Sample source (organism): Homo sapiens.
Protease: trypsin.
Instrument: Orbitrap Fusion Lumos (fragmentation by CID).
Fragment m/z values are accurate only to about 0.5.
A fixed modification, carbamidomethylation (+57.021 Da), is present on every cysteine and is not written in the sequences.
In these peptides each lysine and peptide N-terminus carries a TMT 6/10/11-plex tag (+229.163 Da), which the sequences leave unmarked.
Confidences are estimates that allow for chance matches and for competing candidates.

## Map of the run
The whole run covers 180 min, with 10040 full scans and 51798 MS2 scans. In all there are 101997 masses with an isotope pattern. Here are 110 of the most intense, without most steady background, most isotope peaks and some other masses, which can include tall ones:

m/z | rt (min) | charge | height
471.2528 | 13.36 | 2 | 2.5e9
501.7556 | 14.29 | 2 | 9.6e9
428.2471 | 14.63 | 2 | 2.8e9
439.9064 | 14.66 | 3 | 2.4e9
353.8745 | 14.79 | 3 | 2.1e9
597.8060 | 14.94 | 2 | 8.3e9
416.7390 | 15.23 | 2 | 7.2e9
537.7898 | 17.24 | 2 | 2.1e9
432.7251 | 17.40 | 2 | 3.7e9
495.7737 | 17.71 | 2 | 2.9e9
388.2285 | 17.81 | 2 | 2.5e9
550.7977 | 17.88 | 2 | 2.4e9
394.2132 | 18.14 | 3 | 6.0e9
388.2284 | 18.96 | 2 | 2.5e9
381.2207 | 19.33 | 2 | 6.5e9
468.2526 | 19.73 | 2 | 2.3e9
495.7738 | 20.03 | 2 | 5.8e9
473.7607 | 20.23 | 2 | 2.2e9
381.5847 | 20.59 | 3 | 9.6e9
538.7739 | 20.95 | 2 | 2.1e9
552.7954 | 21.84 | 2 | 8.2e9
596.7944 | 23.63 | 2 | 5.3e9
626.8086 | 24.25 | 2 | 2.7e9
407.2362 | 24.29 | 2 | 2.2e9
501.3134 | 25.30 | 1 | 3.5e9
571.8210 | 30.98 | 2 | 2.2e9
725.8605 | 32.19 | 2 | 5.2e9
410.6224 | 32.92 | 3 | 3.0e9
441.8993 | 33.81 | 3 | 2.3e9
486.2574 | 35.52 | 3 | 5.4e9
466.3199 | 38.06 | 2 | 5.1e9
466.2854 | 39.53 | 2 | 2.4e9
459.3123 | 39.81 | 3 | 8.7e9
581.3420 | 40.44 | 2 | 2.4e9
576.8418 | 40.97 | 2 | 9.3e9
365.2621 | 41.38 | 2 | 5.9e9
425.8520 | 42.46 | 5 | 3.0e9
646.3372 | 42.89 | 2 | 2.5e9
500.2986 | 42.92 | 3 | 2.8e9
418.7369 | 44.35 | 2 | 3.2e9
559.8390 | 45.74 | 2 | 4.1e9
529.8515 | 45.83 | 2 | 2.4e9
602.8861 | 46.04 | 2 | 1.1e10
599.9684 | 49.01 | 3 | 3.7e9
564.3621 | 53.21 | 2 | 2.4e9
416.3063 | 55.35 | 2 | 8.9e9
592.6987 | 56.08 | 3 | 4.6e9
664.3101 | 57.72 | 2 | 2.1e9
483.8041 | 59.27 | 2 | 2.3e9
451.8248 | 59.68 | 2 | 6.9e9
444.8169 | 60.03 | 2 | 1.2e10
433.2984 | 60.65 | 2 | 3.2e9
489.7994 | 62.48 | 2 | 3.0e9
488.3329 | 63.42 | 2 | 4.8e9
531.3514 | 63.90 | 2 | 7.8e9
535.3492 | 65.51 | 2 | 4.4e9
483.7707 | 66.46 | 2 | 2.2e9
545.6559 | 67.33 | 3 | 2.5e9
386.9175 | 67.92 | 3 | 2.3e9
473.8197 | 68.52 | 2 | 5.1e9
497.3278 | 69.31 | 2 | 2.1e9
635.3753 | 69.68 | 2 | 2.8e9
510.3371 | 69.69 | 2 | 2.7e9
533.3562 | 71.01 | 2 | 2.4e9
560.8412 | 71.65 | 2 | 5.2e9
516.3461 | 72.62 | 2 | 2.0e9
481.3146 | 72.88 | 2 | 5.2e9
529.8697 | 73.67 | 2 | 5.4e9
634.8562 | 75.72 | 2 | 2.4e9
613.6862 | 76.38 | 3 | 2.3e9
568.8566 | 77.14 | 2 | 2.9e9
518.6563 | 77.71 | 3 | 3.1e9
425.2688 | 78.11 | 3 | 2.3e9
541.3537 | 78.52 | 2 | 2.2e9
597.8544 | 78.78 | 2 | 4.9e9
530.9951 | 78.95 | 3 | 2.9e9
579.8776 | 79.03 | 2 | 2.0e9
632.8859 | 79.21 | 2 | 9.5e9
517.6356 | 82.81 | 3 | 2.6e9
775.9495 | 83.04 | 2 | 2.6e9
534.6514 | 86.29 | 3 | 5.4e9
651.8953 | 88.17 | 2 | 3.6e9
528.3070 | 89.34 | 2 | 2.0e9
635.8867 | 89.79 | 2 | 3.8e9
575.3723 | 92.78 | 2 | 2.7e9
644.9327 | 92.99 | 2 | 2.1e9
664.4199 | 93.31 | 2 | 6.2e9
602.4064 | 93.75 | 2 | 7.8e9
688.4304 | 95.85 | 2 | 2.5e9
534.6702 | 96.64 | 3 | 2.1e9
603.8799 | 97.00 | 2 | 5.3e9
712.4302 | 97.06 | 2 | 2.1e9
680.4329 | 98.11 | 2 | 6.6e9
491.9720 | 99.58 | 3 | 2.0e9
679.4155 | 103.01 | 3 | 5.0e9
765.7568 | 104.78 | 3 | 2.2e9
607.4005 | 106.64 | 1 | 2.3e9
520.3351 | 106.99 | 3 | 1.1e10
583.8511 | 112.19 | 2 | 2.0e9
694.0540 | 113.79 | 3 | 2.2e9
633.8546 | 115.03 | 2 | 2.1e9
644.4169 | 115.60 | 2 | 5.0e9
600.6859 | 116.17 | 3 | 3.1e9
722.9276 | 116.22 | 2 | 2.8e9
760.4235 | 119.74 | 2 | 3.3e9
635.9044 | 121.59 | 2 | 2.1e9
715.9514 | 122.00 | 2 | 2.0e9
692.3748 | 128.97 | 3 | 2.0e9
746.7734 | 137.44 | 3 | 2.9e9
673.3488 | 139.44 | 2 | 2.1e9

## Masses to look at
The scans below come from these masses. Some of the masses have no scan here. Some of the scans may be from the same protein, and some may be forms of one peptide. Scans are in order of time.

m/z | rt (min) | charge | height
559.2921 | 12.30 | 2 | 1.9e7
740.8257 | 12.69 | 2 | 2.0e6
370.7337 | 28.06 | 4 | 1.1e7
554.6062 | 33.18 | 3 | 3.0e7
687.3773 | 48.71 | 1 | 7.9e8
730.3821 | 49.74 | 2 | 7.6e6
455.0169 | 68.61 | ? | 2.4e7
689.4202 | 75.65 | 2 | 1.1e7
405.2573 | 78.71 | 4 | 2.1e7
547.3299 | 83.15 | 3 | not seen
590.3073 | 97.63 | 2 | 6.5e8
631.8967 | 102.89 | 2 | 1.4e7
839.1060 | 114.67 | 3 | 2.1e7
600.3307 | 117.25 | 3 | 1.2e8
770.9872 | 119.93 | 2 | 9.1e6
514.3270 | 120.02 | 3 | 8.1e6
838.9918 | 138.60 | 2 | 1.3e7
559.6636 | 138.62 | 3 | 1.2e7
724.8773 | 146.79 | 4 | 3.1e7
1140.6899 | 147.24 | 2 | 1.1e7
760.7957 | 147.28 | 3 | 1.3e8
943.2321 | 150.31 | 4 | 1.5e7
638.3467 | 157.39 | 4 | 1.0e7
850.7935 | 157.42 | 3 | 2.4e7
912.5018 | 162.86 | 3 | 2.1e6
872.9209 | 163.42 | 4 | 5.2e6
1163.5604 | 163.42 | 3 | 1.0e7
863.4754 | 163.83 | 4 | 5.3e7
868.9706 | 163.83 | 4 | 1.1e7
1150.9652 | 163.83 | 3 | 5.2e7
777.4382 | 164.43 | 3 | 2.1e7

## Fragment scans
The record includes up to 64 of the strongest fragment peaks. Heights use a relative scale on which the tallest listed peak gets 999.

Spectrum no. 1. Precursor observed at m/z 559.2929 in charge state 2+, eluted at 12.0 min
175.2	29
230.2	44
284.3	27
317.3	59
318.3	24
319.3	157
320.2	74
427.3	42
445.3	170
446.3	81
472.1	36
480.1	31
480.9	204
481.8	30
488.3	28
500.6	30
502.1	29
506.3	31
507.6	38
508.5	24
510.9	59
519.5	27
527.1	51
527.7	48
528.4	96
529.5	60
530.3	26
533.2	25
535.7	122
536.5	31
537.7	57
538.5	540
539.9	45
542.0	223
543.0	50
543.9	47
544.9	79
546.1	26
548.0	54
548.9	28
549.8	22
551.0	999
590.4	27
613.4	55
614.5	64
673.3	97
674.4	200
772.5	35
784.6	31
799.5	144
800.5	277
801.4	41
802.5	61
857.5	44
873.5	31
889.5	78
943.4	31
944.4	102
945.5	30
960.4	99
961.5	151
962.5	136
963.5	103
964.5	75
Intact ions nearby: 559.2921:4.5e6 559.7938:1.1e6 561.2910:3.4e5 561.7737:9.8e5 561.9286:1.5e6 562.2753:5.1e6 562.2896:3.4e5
Putative IDs:
1. SQPAGEGSR | very strong, 98%
From: Ataxin-1-like (ATXN1L, P0C7T5)
Fragment annotation: 175.2 = y1, 319.3 = y3, 673.3 = y7, 317.3 = b1, 445.3 = b2, 613.4 = b4, 799.5 = b6, 488.3 = y5-NH3, 427.3 = b2-H2O

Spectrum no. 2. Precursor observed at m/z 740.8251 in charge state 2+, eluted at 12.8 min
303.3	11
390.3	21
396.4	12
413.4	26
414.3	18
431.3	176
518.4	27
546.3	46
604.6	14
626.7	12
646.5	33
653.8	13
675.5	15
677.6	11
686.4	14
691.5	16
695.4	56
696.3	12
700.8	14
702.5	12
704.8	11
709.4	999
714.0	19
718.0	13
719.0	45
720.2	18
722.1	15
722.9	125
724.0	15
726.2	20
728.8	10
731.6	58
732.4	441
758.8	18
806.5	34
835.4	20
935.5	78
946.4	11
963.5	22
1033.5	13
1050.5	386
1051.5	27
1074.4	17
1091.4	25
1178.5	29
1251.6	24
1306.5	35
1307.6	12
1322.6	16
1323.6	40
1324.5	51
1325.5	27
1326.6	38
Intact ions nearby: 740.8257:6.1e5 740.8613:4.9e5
Putative IDs:
1. CQQCEDQQR | very strong, 99%
From: Sarcolemmal membrane-associated protein (SLMAP, Q14BN4)
Fragment annotation: 303.3 = y2, 431.3 = y3, 963.5 = y7, 1091.4 = y8, 390.3 = b1, 518.4 = b2, 646.5 = b3, 806.5 = b4, 935.5 = b5, 1050.5 = b6, 1178.5 = b7, 1306.5 = b8, 413.4 = y3-H2O, 1051.5 = b6 iso1, 1307.6 = b8 iso1

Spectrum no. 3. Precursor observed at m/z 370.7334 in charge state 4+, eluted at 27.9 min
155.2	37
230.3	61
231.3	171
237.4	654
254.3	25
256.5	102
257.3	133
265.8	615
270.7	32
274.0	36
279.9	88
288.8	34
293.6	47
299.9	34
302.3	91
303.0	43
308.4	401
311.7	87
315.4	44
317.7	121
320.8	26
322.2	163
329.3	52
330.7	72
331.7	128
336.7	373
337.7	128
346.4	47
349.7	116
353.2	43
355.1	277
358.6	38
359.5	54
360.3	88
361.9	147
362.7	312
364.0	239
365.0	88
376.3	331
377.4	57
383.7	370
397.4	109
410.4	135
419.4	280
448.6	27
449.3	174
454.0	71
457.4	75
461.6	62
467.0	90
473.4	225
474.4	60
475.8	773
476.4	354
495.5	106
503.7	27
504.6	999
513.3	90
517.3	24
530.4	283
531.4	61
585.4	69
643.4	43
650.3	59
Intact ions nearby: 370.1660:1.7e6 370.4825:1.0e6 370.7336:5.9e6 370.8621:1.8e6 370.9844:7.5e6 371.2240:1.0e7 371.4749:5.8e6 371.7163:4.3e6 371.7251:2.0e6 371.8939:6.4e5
Putative IDs:
1. RVNHTLGPK | strong, 90%
From: General transcription factor 3C polypeptide 1 (GTF3C1, Q12789)
Fragment annotation: 376.3 = y1, 473.4 = y2, 237.4 = y2++, 530.4 = y3, 265.8 = y3++, 643.4 = y4, 322.2 = y4++, 419.4 = b5++, 475.8 = b6++, 504.6 = b7++, 336.7 = b7+++, 513.3 = y3-NH3, 410.4 = b5-H2O++, 467.0 = b6-H2O++, 495.5 = b7-H2O++, 457.4 = a2, 377.4 = y1 iso1, 474.4 = y2 iso1, 531.4 = y3 iso1

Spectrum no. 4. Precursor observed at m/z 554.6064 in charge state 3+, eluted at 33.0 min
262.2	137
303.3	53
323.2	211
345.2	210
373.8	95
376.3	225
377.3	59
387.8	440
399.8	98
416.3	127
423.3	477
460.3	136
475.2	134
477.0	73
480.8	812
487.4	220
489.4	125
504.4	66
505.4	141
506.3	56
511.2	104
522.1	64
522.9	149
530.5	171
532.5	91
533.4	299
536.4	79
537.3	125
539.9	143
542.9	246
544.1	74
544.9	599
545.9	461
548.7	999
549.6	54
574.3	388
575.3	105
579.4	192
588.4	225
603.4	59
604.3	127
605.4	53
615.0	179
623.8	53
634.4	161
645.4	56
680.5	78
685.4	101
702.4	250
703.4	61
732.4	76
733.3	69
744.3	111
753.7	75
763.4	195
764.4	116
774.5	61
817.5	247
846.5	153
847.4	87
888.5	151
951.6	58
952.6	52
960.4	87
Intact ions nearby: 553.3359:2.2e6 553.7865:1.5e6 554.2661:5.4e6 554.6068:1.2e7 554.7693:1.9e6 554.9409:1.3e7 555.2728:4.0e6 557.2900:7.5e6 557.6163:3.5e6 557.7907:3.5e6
Putative IDs:
1. YHDEADQSALQR | very strong, 99%
From: General transcription factor 3C polypeptide 1 (GTF3C1, Q12789)
Fragment annotation: 303.3 = y2, 416.3 = y3, 487.4 = y4, 574.3 = y5, 702.4 = y6, 817.5 = y7, 888.5 = y8, 530.5 = b2, 645.4 = b3, 323.2 = b3++, 774.5 = b4, 387.8 = b4++, 423.3 = b5++, 960.4 = b6, 480.8 = b6++, 544.9 = b7++, 588.4 = b8++, 623.8 = b9++, 680.5 = b10++, 744.3 = b11++, 579.4 = b8-H2O++, 615.0 = b9-H2O++, 548.7 = prec-H2O+++, 575.3 = y5 iso1, 703.4 = y6 iso1

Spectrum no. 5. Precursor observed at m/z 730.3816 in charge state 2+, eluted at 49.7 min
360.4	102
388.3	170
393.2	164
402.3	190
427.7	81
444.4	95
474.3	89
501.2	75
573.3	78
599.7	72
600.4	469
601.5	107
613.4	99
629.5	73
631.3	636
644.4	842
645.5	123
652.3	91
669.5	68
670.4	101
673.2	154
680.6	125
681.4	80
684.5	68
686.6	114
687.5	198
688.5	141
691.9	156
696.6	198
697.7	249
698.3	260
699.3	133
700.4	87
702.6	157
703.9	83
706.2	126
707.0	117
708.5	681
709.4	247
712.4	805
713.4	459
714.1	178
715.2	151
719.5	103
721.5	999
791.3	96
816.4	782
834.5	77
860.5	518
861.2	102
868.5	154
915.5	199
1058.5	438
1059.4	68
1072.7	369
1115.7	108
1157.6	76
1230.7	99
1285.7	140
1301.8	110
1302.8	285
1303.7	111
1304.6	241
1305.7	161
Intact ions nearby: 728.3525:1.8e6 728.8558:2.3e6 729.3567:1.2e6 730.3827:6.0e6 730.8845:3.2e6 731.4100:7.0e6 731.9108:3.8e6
Putative IDs:
1. GTPDTDLEVQR | very strong, 99%
From: Ataxin-1-like (ATXN1L, P0C7T5)
Fragment annotation: 402.3 = y3, 644.4 = y5, 860.5 = y7, 1072.7 = y9, 388.3 = b2, 600.4 = b4, 816.4 = b6, 1058.5 = b8, 1157.6 = b9, 1285.7 = b10, 684.5 = b5-NH3, 360.4 = a2, 721.5 = prec-H2O++, 601.5 = b4 iso1, 645.5 = y5 iso1, 1059.4 = b8 iso1

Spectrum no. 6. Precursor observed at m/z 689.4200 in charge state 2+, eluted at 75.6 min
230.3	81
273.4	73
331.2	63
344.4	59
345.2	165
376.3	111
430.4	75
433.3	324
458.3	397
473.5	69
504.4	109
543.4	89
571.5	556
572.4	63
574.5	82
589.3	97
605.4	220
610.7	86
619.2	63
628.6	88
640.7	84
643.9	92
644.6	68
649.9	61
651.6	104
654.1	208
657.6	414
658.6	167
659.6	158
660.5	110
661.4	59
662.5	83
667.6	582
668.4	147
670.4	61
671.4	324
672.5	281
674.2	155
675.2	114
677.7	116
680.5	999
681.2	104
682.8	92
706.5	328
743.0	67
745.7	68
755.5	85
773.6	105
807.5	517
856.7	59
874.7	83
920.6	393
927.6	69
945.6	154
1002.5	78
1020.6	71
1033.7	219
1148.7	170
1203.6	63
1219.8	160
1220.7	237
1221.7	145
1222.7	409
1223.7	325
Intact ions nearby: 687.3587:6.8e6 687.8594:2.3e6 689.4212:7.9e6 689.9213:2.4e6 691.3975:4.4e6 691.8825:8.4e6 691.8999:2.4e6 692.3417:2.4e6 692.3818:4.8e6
Putative IDs:
1. DLLTTTAGK | very strong, 99%
From: Probable JmjC domain-containing histone demethylation protein 2C (JMJD1C, Q15652)
Fragment annotation: 376.3 = y1, 433.3 = y2, 504.4 = y3, 605.4 = y4, 706.5 = y5, 807.5 = y6, 920.6 = y7, 1033.7 = y8, 345.2 = b1, 458.3 = b2, 571.5 = b3, 672.5 = b4, 773.6 = b5, 874.7 = b6, 945.6 = b7, 1002.5 = b8, 755.5 = b5-H2O, 856.7 = b6-H2O, 927.6 = b7-H2O, 430.4 = a2, 543.4 = a3, 680.5 = prec-H2O++, 572.4 = b3 iso1

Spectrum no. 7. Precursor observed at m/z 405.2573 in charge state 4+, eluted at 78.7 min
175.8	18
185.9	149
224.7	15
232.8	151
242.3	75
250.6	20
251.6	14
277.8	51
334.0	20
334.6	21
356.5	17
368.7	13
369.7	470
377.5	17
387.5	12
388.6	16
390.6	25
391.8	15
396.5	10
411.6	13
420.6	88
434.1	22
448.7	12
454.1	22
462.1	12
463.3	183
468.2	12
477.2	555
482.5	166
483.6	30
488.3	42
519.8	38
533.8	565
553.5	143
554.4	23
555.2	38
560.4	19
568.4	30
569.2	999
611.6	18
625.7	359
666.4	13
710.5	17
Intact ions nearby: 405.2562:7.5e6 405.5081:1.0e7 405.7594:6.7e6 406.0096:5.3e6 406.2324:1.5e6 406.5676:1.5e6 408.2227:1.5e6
Putative IDs:
1. LRPGVSILALHGR | very strong, 99%
From: Probable ATP-dependent RNA helicase DDX10 (DDX10, Q13206)
Fragment annotation: 369.7 = y3, 553.5 = y5, 390.6 = y7++, 434.1 = y8++, 250.6 = b2++, 420.6 = b6++, 477.2 = b7++, 533.8 = b8++, 569.2 = b9++, 625.7 = b10++, 463.3 = b11+++, 554.4 = y5 iso1

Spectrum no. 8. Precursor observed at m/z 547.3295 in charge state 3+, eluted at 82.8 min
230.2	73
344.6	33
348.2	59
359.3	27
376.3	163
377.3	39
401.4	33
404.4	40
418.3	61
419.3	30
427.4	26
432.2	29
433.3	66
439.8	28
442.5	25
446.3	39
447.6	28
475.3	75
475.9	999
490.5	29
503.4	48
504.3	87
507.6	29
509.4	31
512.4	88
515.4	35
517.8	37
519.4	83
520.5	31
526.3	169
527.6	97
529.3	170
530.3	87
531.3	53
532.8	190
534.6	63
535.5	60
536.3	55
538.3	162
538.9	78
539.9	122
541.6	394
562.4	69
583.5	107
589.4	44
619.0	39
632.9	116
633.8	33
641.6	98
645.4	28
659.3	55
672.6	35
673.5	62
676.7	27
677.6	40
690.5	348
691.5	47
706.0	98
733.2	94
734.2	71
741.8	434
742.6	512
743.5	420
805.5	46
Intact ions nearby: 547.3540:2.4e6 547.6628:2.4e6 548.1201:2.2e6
Putative IDs:
1. KTFDQWK | very strong, 98%
From: Dynamin-like GTPase OPA1, mitochondrial (OPA1, O60313)
Fragment annotation: 376.3 = y1, 562.4 = y2, 690.5 = y3, 805.5 = y4, 527.6 = y6++, 475.9 = b4++, 539.9 = b5++, 632.9 = b6++, 541.6 = prec-H2O+++, 377.3 = y1 iso1, 691.5 = y3 iso1

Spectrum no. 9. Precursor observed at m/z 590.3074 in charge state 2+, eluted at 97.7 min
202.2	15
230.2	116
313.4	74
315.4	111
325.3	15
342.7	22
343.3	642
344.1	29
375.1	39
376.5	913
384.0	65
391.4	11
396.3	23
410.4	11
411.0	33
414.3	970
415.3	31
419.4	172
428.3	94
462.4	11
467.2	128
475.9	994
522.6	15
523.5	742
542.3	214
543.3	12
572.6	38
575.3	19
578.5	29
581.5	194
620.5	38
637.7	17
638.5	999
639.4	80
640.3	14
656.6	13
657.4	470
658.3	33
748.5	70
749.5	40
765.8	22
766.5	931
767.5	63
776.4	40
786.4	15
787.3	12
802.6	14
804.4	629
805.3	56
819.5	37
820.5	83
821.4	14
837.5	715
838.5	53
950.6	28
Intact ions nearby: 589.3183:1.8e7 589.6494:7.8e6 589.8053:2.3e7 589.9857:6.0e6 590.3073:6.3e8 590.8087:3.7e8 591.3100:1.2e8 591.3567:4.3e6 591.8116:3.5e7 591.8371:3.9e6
Putative IDs: none found

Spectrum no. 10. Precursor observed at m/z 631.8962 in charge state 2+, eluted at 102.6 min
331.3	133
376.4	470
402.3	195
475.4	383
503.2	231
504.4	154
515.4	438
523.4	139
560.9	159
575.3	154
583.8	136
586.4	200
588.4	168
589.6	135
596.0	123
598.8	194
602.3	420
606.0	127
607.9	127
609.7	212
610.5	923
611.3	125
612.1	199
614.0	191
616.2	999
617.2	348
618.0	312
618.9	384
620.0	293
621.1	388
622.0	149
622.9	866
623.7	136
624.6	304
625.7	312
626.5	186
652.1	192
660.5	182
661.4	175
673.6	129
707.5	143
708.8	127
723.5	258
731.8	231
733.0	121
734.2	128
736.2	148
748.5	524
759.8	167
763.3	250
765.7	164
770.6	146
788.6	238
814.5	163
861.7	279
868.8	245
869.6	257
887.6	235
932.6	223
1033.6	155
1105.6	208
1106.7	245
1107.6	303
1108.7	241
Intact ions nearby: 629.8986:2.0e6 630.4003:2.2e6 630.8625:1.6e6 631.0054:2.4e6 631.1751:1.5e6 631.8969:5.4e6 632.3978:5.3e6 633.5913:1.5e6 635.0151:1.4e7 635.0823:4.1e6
Putative IDs:
1. TALSWVK | very strong, 99%
From: Probable JmjC domain-containing histone demethylation protein 2C (JMJD1C, Q15652)
Fragment annotation: 376.4 = y1, 475.4 = y2, 748.5 = y4, 861.7 = y5, 932.6 = y6, 331.3 = b1, 402.3 = b2, 515.4 = b3, 602.3 = b4, 788.6 = b5, 887.6 = b6, 770.6 = b5-H2O, 869.6 = b6-H2O, 622.9 = prec-H2O++

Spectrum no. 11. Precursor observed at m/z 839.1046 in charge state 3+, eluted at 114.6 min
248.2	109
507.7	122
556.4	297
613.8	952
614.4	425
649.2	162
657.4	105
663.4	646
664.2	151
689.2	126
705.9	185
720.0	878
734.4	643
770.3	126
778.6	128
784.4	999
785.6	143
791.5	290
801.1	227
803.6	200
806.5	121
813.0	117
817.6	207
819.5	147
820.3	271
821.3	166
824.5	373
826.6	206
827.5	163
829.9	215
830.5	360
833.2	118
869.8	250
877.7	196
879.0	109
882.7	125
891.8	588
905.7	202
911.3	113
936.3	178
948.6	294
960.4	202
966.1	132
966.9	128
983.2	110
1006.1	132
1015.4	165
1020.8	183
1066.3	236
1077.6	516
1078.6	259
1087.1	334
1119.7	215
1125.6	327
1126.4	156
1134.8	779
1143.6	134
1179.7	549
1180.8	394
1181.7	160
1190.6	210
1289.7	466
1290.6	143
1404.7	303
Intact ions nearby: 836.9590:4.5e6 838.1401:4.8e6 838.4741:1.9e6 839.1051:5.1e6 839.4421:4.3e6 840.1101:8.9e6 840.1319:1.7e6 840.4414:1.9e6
Putative IDs: no reliable match

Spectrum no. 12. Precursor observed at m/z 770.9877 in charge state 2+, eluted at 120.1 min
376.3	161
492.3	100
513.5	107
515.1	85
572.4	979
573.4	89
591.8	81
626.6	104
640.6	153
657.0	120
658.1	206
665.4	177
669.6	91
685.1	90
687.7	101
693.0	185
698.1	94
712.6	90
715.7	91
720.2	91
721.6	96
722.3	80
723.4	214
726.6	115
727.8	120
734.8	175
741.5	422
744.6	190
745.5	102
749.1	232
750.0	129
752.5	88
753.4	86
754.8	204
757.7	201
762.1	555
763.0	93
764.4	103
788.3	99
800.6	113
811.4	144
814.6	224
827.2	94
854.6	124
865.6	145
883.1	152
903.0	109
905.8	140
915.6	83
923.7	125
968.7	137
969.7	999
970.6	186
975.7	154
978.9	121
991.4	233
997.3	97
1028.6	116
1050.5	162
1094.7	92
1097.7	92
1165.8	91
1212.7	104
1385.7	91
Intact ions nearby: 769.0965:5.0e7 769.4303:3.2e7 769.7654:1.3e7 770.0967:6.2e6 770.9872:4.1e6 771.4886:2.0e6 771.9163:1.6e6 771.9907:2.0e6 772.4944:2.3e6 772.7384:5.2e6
Putative IDs:
1. VIAIDIDPVK | very strong, 99%
From: Trimethylguanosine synthase (TGS1, Q96RS0)
Fragment annotation: 376.3 = y1, 572.4 = y3, 687.7 = y4, 800.6 = y5, 915.6 = y6, 1028.6 = y7, 515.1 = y7++, 1212.7 = y9, 513.5 = b3, 626.6 = b4, 741.5 = b5, 854.6 = b6, 969.7 = b7, 1165.8 = b9, 723.4 = b5-H2O, 762.1 = prec-H2O++, 573.4 = y3 iso1, 970.6 = b7 iso1

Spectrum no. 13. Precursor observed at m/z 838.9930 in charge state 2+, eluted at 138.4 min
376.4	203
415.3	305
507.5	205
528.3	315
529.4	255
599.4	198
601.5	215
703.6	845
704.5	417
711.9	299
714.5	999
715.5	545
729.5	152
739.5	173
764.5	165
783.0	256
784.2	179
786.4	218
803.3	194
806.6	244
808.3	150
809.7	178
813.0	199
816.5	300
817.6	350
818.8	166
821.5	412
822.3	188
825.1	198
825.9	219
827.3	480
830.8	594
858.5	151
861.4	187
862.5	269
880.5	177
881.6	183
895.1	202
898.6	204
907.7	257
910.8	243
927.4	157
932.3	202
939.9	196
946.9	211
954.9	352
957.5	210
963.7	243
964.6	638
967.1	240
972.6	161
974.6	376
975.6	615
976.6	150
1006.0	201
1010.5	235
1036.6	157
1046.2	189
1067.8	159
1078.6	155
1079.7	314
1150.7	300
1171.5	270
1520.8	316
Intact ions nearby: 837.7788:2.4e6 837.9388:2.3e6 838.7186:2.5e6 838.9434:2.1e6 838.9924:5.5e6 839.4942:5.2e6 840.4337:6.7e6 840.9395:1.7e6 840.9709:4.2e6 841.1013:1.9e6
Putative IDs:
1. NALADFLPVMK | very strong, 99%
From: Mediator of RNA polymerase II transcription subunit 23 (MED23, Q9ULK4)
Fragment annotation: 376.4 = y1, 703.6 = y4, 816.5 = y5, 963.7 = y6, 1078.6 = y7, 415.3 = b2, 528.3 = b3, 599.4 = b4, 714.5 = b5, 974.6 = b7, 704.5 = y4 iso1, 715.5 = b5 iso1

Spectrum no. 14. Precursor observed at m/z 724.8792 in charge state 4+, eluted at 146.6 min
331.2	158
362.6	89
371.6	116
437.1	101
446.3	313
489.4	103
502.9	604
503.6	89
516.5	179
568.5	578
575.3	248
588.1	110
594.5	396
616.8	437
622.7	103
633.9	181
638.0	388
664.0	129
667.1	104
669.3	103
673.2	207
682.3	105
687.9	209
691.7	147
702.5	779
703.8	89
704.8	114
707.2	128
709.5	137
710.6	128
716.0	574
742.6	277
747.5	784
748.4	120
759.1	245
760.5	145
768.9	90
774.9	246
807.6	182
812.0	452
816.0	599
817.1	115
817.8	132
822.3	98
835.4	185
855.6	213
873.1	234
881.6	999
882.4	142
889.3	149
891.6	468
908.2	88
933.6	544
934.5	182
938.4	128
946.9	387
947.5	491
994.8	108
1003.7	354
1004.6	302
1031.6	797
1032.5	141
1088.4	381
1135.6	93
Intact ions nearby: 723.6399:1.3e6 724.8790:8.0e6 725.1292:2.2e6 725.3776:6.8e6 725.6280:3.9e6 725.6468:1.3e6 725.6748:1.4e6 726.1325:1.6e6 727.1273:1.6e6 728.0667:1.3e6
Putative IDs:
1. TQLTSMLMMNLESRPVIFEDVGR | very strong, 99%
From: Mitochondrial-processing peptidase subunit alpha (PMPCA, Q10713)
Fragment annotation: 446.3 = y4, 575.3 = y5, 835.4 = y7, 1031.6 = y9, 516.5 = y9++, 594.5 = y10++, 638.0 = y11++, 702.5 = y12++, 759.1 = y13++, 816.0 = y14++, 881.6 = y15++, 946.9 = y16++, 1003.7 = y17++, 760.5 = b5, 891.6 = b6, 1135.6 = b8, 747.5 = b11++, 812.0 = b12++, 855.6 = b13++, 933.6 = b14++, 1088.4 = b17++, 331.2 = y3 or b1, 1032.5 = y9 iso1

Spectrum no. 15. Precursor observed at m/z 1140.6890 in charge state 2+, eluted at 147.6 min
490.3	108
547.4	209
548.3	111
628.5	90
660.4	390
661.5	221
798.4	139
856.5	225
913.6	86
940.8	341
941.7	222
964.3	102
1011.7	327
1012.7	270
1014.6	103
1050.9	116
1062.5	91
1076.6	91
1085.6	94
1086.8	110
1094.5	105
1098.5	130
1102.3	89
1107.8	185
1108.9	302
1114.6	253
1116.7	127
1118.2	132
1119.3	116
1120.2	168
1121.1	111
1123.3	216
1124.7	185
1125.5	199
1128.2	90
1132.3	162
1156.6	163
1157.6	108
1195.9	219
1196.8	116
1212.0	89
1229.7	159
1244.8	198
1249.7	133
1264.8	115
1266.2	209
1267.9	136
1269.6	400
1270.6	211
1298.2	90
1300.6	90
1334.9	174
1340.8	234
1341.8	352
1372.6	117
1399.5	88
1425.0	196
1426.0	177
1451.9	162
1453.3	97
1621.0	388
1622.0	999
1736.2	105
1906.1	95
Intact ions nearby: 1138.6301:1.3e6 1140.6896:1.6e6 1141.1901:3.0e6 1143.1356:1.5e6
Putative IDs:
1. EMGLPVGTAAIAPIIAAVK | very strong, 99%
From: Zinc phosphodiesterase ELAC protein 2 (ELAC2, Q9BQ52)
Fragment annotation: 940.8 = y7, 1011.7 = y8, 1124.7 = y9, 1195.9 = y10, 1425.0 = y13, 1621.0 = y15, 490.3 = b2, 547.4 = b3, 660.4 = b4, 856.5 = b6, 913.6 = b7, 1014.6 = b8, 1085.6 = b9, 1156.6 = b10, 1269.6 = b11, 1340.8 = b12, 1107.8 = y9-NH3, 661.5 = b4 iso1, 941.7 = y7 iso1, 1157.6 = b10 iso1, 1196.8 = y10 iso1, 1270.6 = b11 iso1, 1426.0 = y13 iso1

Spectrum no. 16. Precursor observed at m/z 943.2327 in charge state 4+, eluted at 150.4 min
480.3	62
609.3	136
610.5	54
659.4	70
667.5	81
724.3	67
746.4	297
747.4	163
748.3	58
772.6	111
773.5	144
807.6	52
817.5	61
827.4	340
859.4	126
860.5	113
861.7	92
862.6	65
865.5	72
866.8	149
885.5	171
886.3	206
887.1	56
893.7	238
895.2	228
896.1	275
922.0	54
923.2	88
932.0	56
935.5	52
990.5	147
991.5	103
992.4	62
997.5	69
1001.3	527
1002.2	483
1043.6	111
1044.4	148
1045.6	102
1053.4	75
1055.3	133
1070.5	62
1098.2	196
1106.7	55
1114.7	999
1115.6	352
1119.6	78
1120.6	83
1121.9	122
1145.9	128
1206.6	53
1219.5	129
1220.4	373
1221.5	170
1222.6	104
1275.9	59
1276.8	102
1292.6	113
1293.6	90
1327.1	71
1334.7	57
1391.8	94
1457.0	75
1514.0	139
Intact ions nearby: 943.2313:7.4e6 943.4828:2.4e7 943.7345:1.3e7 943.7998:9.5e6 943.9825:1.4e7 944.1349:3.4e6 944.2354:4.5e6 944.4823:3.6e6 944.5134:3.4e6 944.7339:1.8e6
Putative IDs:
1. MAVQFELEDLNLRPDPEPLLTEMIHEAAYR | very strong, 99%
From: Mitochondrial-processing peptidase subunit alpha (PMPCA, Q10713)
Fragment annotation: 480.3 = y4, 609.3 = y5, 746.4 = y6, 859.4 = y7, 990.5 = y8, 1119.6 = y9, 1220.4 = y10, 667.5 = y11++, 772.6 = y13++, 885.5 = y15++, 659.4 = b4, 935.5 = b6, 1292.6 = b9, 895.2 = b13++, 1001.3 = b15++, 1219.5 = b19++, 1275.9 = b20++, 747.4 = y6 iso1, 1221.5 = y10 iso1, 1293.6 = b9 iso1

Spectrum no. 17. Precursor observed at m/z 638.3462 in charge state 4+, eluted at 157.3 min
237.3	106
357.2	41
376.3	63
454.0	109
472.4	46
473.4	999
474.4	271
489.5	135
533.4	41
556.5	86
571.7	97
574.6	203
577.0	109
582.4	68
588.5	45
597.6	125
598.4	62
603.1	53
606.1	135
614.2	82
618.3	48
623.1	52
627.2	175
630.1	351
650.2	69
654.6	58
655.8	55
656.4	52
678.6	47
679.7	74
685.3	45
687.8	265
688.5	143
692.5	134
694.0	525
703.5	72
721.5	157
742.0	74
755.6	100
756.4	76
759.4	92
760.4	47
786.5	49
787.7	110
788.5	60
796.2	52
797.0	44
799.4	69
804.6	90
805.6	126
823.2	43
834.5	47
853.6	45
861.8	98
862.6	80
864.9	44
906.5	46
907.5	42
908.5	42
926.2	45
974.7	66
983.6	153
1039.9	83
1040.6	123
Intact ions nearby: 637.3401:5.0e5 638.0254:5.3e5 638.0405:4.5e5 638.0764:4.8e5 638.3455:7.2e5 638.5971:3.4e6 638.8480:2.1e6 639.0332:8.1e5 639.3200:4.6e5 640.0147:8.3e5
Putative IDs:
1. ILDMGFADTMNAVIENLPK | very strong, 99%
From: Probable ATP-dependent RNA helicase DDX10 (DDX10, Q13206)
Fragment annotation: 376.3 = y1, 473.4 = y2, 237.3 = y2++, 614.2 = y9++, 679.7 = y10++, 787.7 = y12++, 823.2 = y13++, 759.4 = b5, 906.5 = b6, 454.0 = b6++, 489.5 = b7++, 597.6 = b9++, 755.6 = b12++, 861.8 = b14++, 926.2 = b15++, 1039.9 = b17++, 474.4 = y2 iso1, 760.4 = b5 iso1

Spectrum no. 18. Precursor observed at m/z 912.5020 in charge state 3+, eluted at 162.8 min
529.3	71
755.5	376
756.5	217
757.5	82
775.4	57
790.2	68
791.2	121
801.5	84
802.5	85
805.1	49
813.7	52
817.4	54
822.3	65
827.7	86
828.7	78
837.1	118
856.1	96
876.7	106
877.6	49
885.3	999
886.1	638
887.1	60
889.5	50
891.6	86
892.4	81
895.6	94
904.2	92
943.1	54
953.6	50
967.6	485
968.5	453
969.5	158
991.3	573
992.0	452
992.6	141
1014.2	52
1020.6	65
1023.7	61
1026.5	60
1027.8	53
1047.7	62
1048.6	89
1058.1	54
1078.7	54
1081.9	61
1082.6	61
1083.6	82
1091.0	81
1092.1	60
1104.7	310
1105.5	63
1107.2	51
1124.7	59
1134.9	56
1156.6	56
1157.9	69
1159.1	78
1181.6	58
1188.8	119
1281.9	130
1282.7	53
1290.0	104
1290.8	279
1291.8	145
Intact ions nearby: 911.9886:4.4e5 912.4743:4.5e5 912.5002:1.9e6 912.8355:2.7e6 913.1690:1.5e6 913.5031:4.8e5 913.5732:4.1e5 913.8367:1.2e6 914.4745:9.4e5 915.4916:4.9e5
Putative IDs:
1. MNVLNLLEEVLRDPDLLPQER | strong, 90%
From: Ras-specific guanine nucleotide-releasing factor 2 (RASGRF2, O14827)
Fragment annotation: 529.3 = y4, 755.5 = y6, 967.6 = y8, 1081.9 = y18++, 801.5 = b5, 1156.6 = b8, 827.7 = b12++, 885.3 = b13++, 991.3 = b15++, 1047.7 = b16++, 756.5 = y6 iso1

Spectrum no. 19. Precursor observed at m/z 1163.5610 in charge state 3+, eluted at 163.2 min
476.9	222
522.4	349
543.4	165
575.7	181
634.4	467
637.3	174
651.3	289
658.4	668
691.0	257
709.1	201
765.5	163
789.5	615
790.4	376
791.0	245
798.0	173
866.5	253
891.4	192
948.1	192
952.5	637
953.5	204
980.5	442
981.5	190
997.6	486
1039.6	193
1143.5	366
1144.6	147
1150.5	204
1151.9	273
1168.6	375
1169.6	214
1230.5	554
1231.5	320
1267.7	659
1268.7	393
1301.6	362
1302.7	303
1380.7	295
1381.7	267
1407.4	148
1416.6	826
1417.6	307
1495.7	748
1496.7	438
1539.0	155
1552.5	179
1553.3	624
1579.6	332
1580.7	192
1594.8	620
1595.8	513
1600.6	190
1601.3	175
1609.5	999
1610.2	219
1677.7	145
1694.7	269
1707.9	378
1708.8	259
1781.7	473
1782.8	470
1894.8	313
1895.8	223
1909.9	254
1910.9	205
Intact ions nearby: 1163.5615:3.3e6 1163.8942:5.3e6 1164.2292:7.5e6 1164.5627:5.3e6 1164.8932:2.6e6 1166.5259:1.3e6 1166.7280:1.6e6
Putative IDs:
1. SLIDMYSEVLDVLSDYDASYNTQDHLPR | very strong, 99%
From: Dynamin-like GTPase OPA1, mitochondrial (OPA1, O60313)
Fragment annotation: 522.4 = y4, 637.3 = y5, 765.5 = y6, 866.5 = y7, 980.5 = y8, 1143.5 = y9, 1230.5 = y10, 1301.6 = y11, 651.3 = y11++, 1416.6 = y12, 709.1 = y12++, 1579.6 = y13, 1694.7 = y14, 1781.7 = y15, 891.4 = y15++, 1894.8 = y16, 948.1 = y16++, 997.6 = y17++, 543.4 = b3, 658.4 = b4, 789.5 = b5, 952.5 = b6, 476.9 = b6++, 1039.6 = b7, 1168.6 = b8, 1267.7 = b9, 1380.7 = b10, 691.0 = b10++, 1495.7 = b11, 1594.8 = b12, 798.0 = b12++, 1707.9 = b13, 1909.9 = b15, 1552.5 = b25++, 1609.5 = b26++, 1677.7 = y14-NH3, 1150.5 = b8-H2O, 790.4 = b5 iso1, 953.5 = b6 iso1, 981.5 = y8 iso1, 1144.6 = y9 iso1, 1169.6 = b8 iso1, 1231.5 = y10 iso1, 1268.7 = b9 iso1, 1302.7 = y11 iso1, 1381.7 = b10 iso1, 1417.6 = y12 iso1, 1496.7 = b11 iso1, 1580.7 = y13 iso1, 1595.8 = b12 iso1, 1708.8 = b13 iso1, 1782.8 = y15 iso1, 1895.8 = y16 iso1, 1910.9 = b15 iso1

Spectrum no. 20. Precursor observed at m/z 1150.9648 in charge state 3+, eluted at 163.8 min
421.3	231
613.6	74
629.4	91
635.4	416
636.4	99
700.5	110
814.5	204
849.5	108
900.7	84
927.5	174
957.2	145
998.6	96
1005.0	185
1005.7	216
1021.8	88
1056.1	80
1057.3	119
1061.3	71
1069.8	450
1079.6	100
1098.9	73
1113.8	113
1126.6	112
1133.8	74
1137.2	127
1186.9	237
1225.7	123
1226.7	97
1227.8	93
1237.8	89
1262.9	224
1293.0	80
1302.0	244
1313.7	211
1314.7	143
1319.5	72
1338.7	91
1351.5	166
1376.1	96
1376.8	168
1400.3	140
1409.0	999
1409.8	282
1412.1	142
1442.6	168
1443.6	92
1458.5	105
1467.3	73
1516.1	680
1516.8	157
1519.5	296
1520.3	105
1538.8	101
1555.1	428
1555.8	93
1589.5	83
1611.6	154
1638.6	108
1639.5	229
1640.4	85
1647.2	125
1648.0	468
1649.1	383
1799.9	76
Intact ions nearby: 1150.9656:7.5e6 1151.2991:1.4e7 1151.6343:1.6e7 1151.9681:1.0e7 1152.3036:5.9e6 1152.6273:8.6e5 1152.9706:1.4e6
Putative IDs:
1. LASQANIAQVLAELKEYATEVDVDFVR | very strong, 99%
From: AP-1 complex subunit beta-1 (AP1B1, Q10567) (or a close relative)
Fragment annotation: 421.3 = y3, 635.4 = y5, 849.5 = y7, 1079.6 = y9, 1313.7 = y11, 1442.6 = y12, 1799.9 = y13, 900.7 = y13++, 957.2 = y14++, 1021.8 = y15++, 1057.3 = y16++, 1113.8 = y17++, 1262.9 = y20++, 1319.5 = y21++, 1376.1 = y22++, 1412.1 = y23++, 1519.5 = y25++, 1555.1 = y26++, 629.4 = b4, 700.5 = b5, 814.5 = b6, 927.5 = b7, 998.6 = b8, 1126.6 = b9, 1225.7 = b10, 613.6 = b10++, 1338.7 = b11, 1538.8 = b13, 1005.0 = b15++, 1069.8 = b16++, 1186.9 = b18++, 1302.0 = b20++, 1351.5 = b21++, 1409.0 = b22++, 1458.5 = b23++, 1516.1 = b24++, 1589.5 = b25++, 1293.0 = b20-H2O++, 636.4 = y5 iso1, 1226.7 = b10 iso1, 1314.7 = y11 iso1, 1443.6 = y12 iso1

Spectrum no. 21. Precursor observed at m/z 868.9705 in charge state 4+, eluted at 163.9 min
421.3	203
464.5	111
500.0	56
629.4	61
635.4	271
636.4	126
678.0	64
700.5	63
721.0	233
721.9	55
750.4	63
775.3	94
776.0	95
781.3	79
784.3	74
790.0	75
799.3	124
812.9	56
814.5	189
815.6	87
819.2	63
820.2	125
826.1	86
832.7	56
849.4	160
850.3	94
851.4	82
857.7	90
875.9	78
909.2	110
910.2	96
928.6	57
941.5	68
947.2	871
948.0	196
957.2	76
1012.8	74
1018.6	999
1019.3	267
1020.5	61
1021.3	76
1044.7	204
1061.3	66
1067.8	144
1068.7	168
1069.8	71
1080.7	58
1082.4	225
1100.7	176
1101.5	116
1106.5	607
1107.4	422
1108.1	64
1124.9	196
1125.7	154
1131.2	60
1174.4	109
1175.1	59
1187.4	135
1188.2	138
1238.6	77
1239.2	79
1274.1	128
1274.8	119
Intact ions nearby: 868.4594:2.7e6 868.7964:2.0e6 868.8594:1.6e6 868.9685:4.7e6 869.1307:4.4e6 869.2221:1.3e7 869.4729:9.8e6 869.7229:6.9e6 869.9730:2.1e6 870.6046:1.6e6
Compared with scan 20, this peptide measures about 21.98 Da heavier. Recurring here: that scan's b4, b5, b6, y3, y5, y7 and y14++. Moved by the same mass, divided by the ion's charge: scan 20's b16++ to 1080.7, y17++ to 1124.9, y20++ to 1274.1.
Putative IDs:
1. LASQANIAQVLAELKEYATEVDVDFVR, carrying a sodium ion in place of a proton (+21.982 Da) at an undetermined site | strong, 90%
From: AP-1 complex subunit beta-1 (AP1B1, Q10567) (or a close relative)
Fragment annotation: 421.3 = y3, 635.4 = y5, 750.4 = y6, 849.4 = y7, 957.2 = y14++, 1124.9 = y17++, 1174.4 = y18++, 826.1 = y19+++, 1274.1 = y20++, 629.4 = b4, 700.5 = b5, 814.5 = b6, 1080.7 = b16++, 636.4 = y5 iso1, 815.6 = b6 iso1, 850.3 = y7 iso1

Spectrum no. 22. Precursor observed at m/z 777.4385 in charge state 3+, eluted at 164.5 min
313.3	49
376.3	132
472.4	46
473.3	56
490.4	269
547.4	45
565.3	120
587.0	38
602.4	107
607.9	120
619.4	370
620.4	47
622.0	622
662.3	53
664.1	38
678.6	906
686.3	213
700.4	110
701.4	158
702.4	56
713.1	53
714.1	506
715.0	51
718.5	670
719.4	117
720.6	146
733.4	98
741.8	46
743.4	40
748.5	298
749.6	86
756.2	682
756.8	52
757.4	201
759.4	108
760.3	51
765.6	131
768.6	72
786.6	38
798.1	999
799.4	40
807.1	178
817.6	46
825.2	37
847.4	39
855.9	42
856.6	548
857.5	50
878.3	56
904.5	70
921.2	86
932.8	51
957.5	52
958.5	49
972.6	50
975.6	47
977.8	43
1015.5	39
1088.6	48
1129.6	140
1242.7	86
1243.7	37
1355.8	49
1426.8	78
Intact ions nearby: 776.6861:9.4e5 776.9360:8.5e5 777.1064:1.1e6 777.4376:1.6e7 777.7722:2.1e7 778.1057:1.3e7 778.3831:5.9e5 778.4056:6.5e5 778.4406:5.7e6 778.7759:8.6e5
Putative IDs:
1. TMPNILDDIIASVVENK | very strong, 99%
From: Probable JmjC domain-containing histone demethylation protein 2C (JMJD1C, Q15652)
Fragment annotation: 376.3 = y1, 490.4 = y2, 619.4 = y3, 718.5 = y4, 817.6 = y5, 904.5 = y6, 975.6 = y7, 1088.6 = y8, 786.6 = b5, 1129.6 = b8, 565.3 = b8++, 1242.7 = b9, 622.0 = b9++, 1355.8 = b10, 678.6 = b10++, 1426.8 = b11, 714.1 = b11++, 807.1 = b13++, 856.6 = b14++, 921.2 = b15++, 472.4 = y2-H2O, 473.3 = y2-NH3, 602.4 = y3-NH3, 700.4 = y4-H2O, 701.4 = y4-NH3, 799.4 = y5-H2O, 748.5 = b12-H2O++, 798.1 = b13-H2O++, 620.4 = y3 iso1, 702.4 = y4-NH3 iso1, 719.4 = y4 iso1, 1243.7 = b9 iso1

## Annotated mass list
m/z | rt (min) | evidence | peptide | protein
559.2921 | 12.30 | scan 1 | SQPAGEGSR | ATXN1L
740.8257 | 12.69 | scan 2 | CQQCEDQQR | SLMAP
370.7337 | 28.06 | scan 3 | RVNHTLGPK | GTF3C1
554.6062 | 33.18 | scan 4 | YHDEADQSALQR | GTF3C1
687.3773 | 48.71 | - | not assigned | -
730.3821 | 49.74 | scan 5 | GTPDTDLEVQR | ATXN1L
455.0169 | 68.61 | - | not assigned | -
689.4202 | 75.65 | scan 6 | DLLTTTAGK | JMJD1C
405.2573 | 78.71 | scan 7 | LRPGVSILALHGR | DDX10
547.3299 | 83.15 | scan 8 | KTFDQWK | OPA1
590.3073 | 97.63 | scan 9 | not assigned | -
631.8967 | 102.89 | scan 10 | TALSWVK | JMJD1C
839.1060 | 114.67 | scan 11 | not assigned | -
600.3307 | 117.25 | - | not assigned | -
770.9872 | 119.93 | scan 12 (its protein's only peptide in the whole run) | VIAIDIDPVK | TGS1 (rests on one peptide)
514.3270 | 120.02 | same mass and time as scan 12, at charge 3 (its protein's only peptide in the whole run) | VIAIDIDPVK | TGS1 (rests on one peptide)
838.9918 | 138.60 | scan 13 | NALADFLPVMK | MED23
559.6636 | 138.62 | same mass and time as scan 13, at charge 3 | NALADFLPVMK | MED23
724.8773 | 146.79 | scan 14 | TQLTSMLMMNLESRPVIFEDVGR | PMPCA
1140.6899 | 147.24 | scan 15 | EMGLPVGTAAIAPIIAAVK | ELAC2
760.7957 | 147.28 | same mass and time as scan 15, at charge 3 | EMGLPVGTAAIAPIIAAVK | ELAC2
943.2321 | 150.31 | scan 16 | MAVQFELEDLNLRPDPEPLLTEMIHEAAYR | PMPCA
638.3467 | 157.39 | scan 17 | ILDMGFADTMNAVIENLPK | DDX10
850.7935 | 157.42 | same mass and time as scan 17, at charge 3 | ILDMGFADTMNAVIENLPK | DDX10
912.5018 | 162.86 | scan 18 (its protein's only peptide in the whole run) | MNVLNLLEEVLRDPDLLPQER | RASGRF2 (rests on one peptide)
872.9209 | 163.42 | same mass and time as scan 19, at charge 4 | SLIDMYSEVLDVLSDYDASYNTQDHLPR | OPA1
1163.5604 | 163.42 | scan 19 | SLIDMYSEVLDVLSDYDASYNTQDHLPR | OPA1
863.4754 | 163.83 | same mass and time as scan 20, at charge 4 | LASQANIAQVLAELKEYATEVDVDFVR | AP1B1 (or a close relative)
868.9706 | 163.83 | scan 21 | LASQANIAQVLAELKEYATEVDVDFVR and a sodium ion in place of a proton (+21.982 Da), position not fixed by the fragments | AP1B1 (or a close relative)
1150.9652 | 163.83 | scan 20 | LASQANIAQVLAELKEYATEVDVDFVR | AP1B1 (or a close relative)
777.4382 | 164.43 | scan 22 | TMPNILDDIIASVVENK | JMJD1C

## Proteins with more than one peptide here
- Scans 1 and 5: 2 peptides of Ataxin-1-like (ATXN1L, P0C7T5). These scans cover residues 329-339 and 625-633 of its 689 residues.
- Scans 3 and 4: 2 peptides of General transcription factor 3C polypeptide 1 (GTF3C1, Q12789). These scans cover residues 1246-1257 and 1481-1489 of its 2109 residues.
- Scans 6, 10 and 22: 3 peptides of Probable JmjC domain-containing histone demethylation protein 2C (JMJD1C, Q15652). These scans cover residues 1822-1828, 2068-2076 and 2104-2120 of its 2540 residues.
- Scans 7 and 17: 2 peptides of Probable ATP-dependent RNA helicase DDX10 (DDX10, Q13206). These scans cover residues 227-245 and 336-348 of its 875 residues.
- Scans 8 and 19: 2 peptides of Dynamin-like GTPase OPA1, mitochondrial (OPA1, O60313). These scans cover residues 117-123 and 263-290 of its 960 residues.
- Scans 14 and 16: 2 peptides of Mitochondrial-processing peptidase subunit alpha (PMPCA, Q10713). These scans cover residues 186-215 and 429-451 of its 525 residues.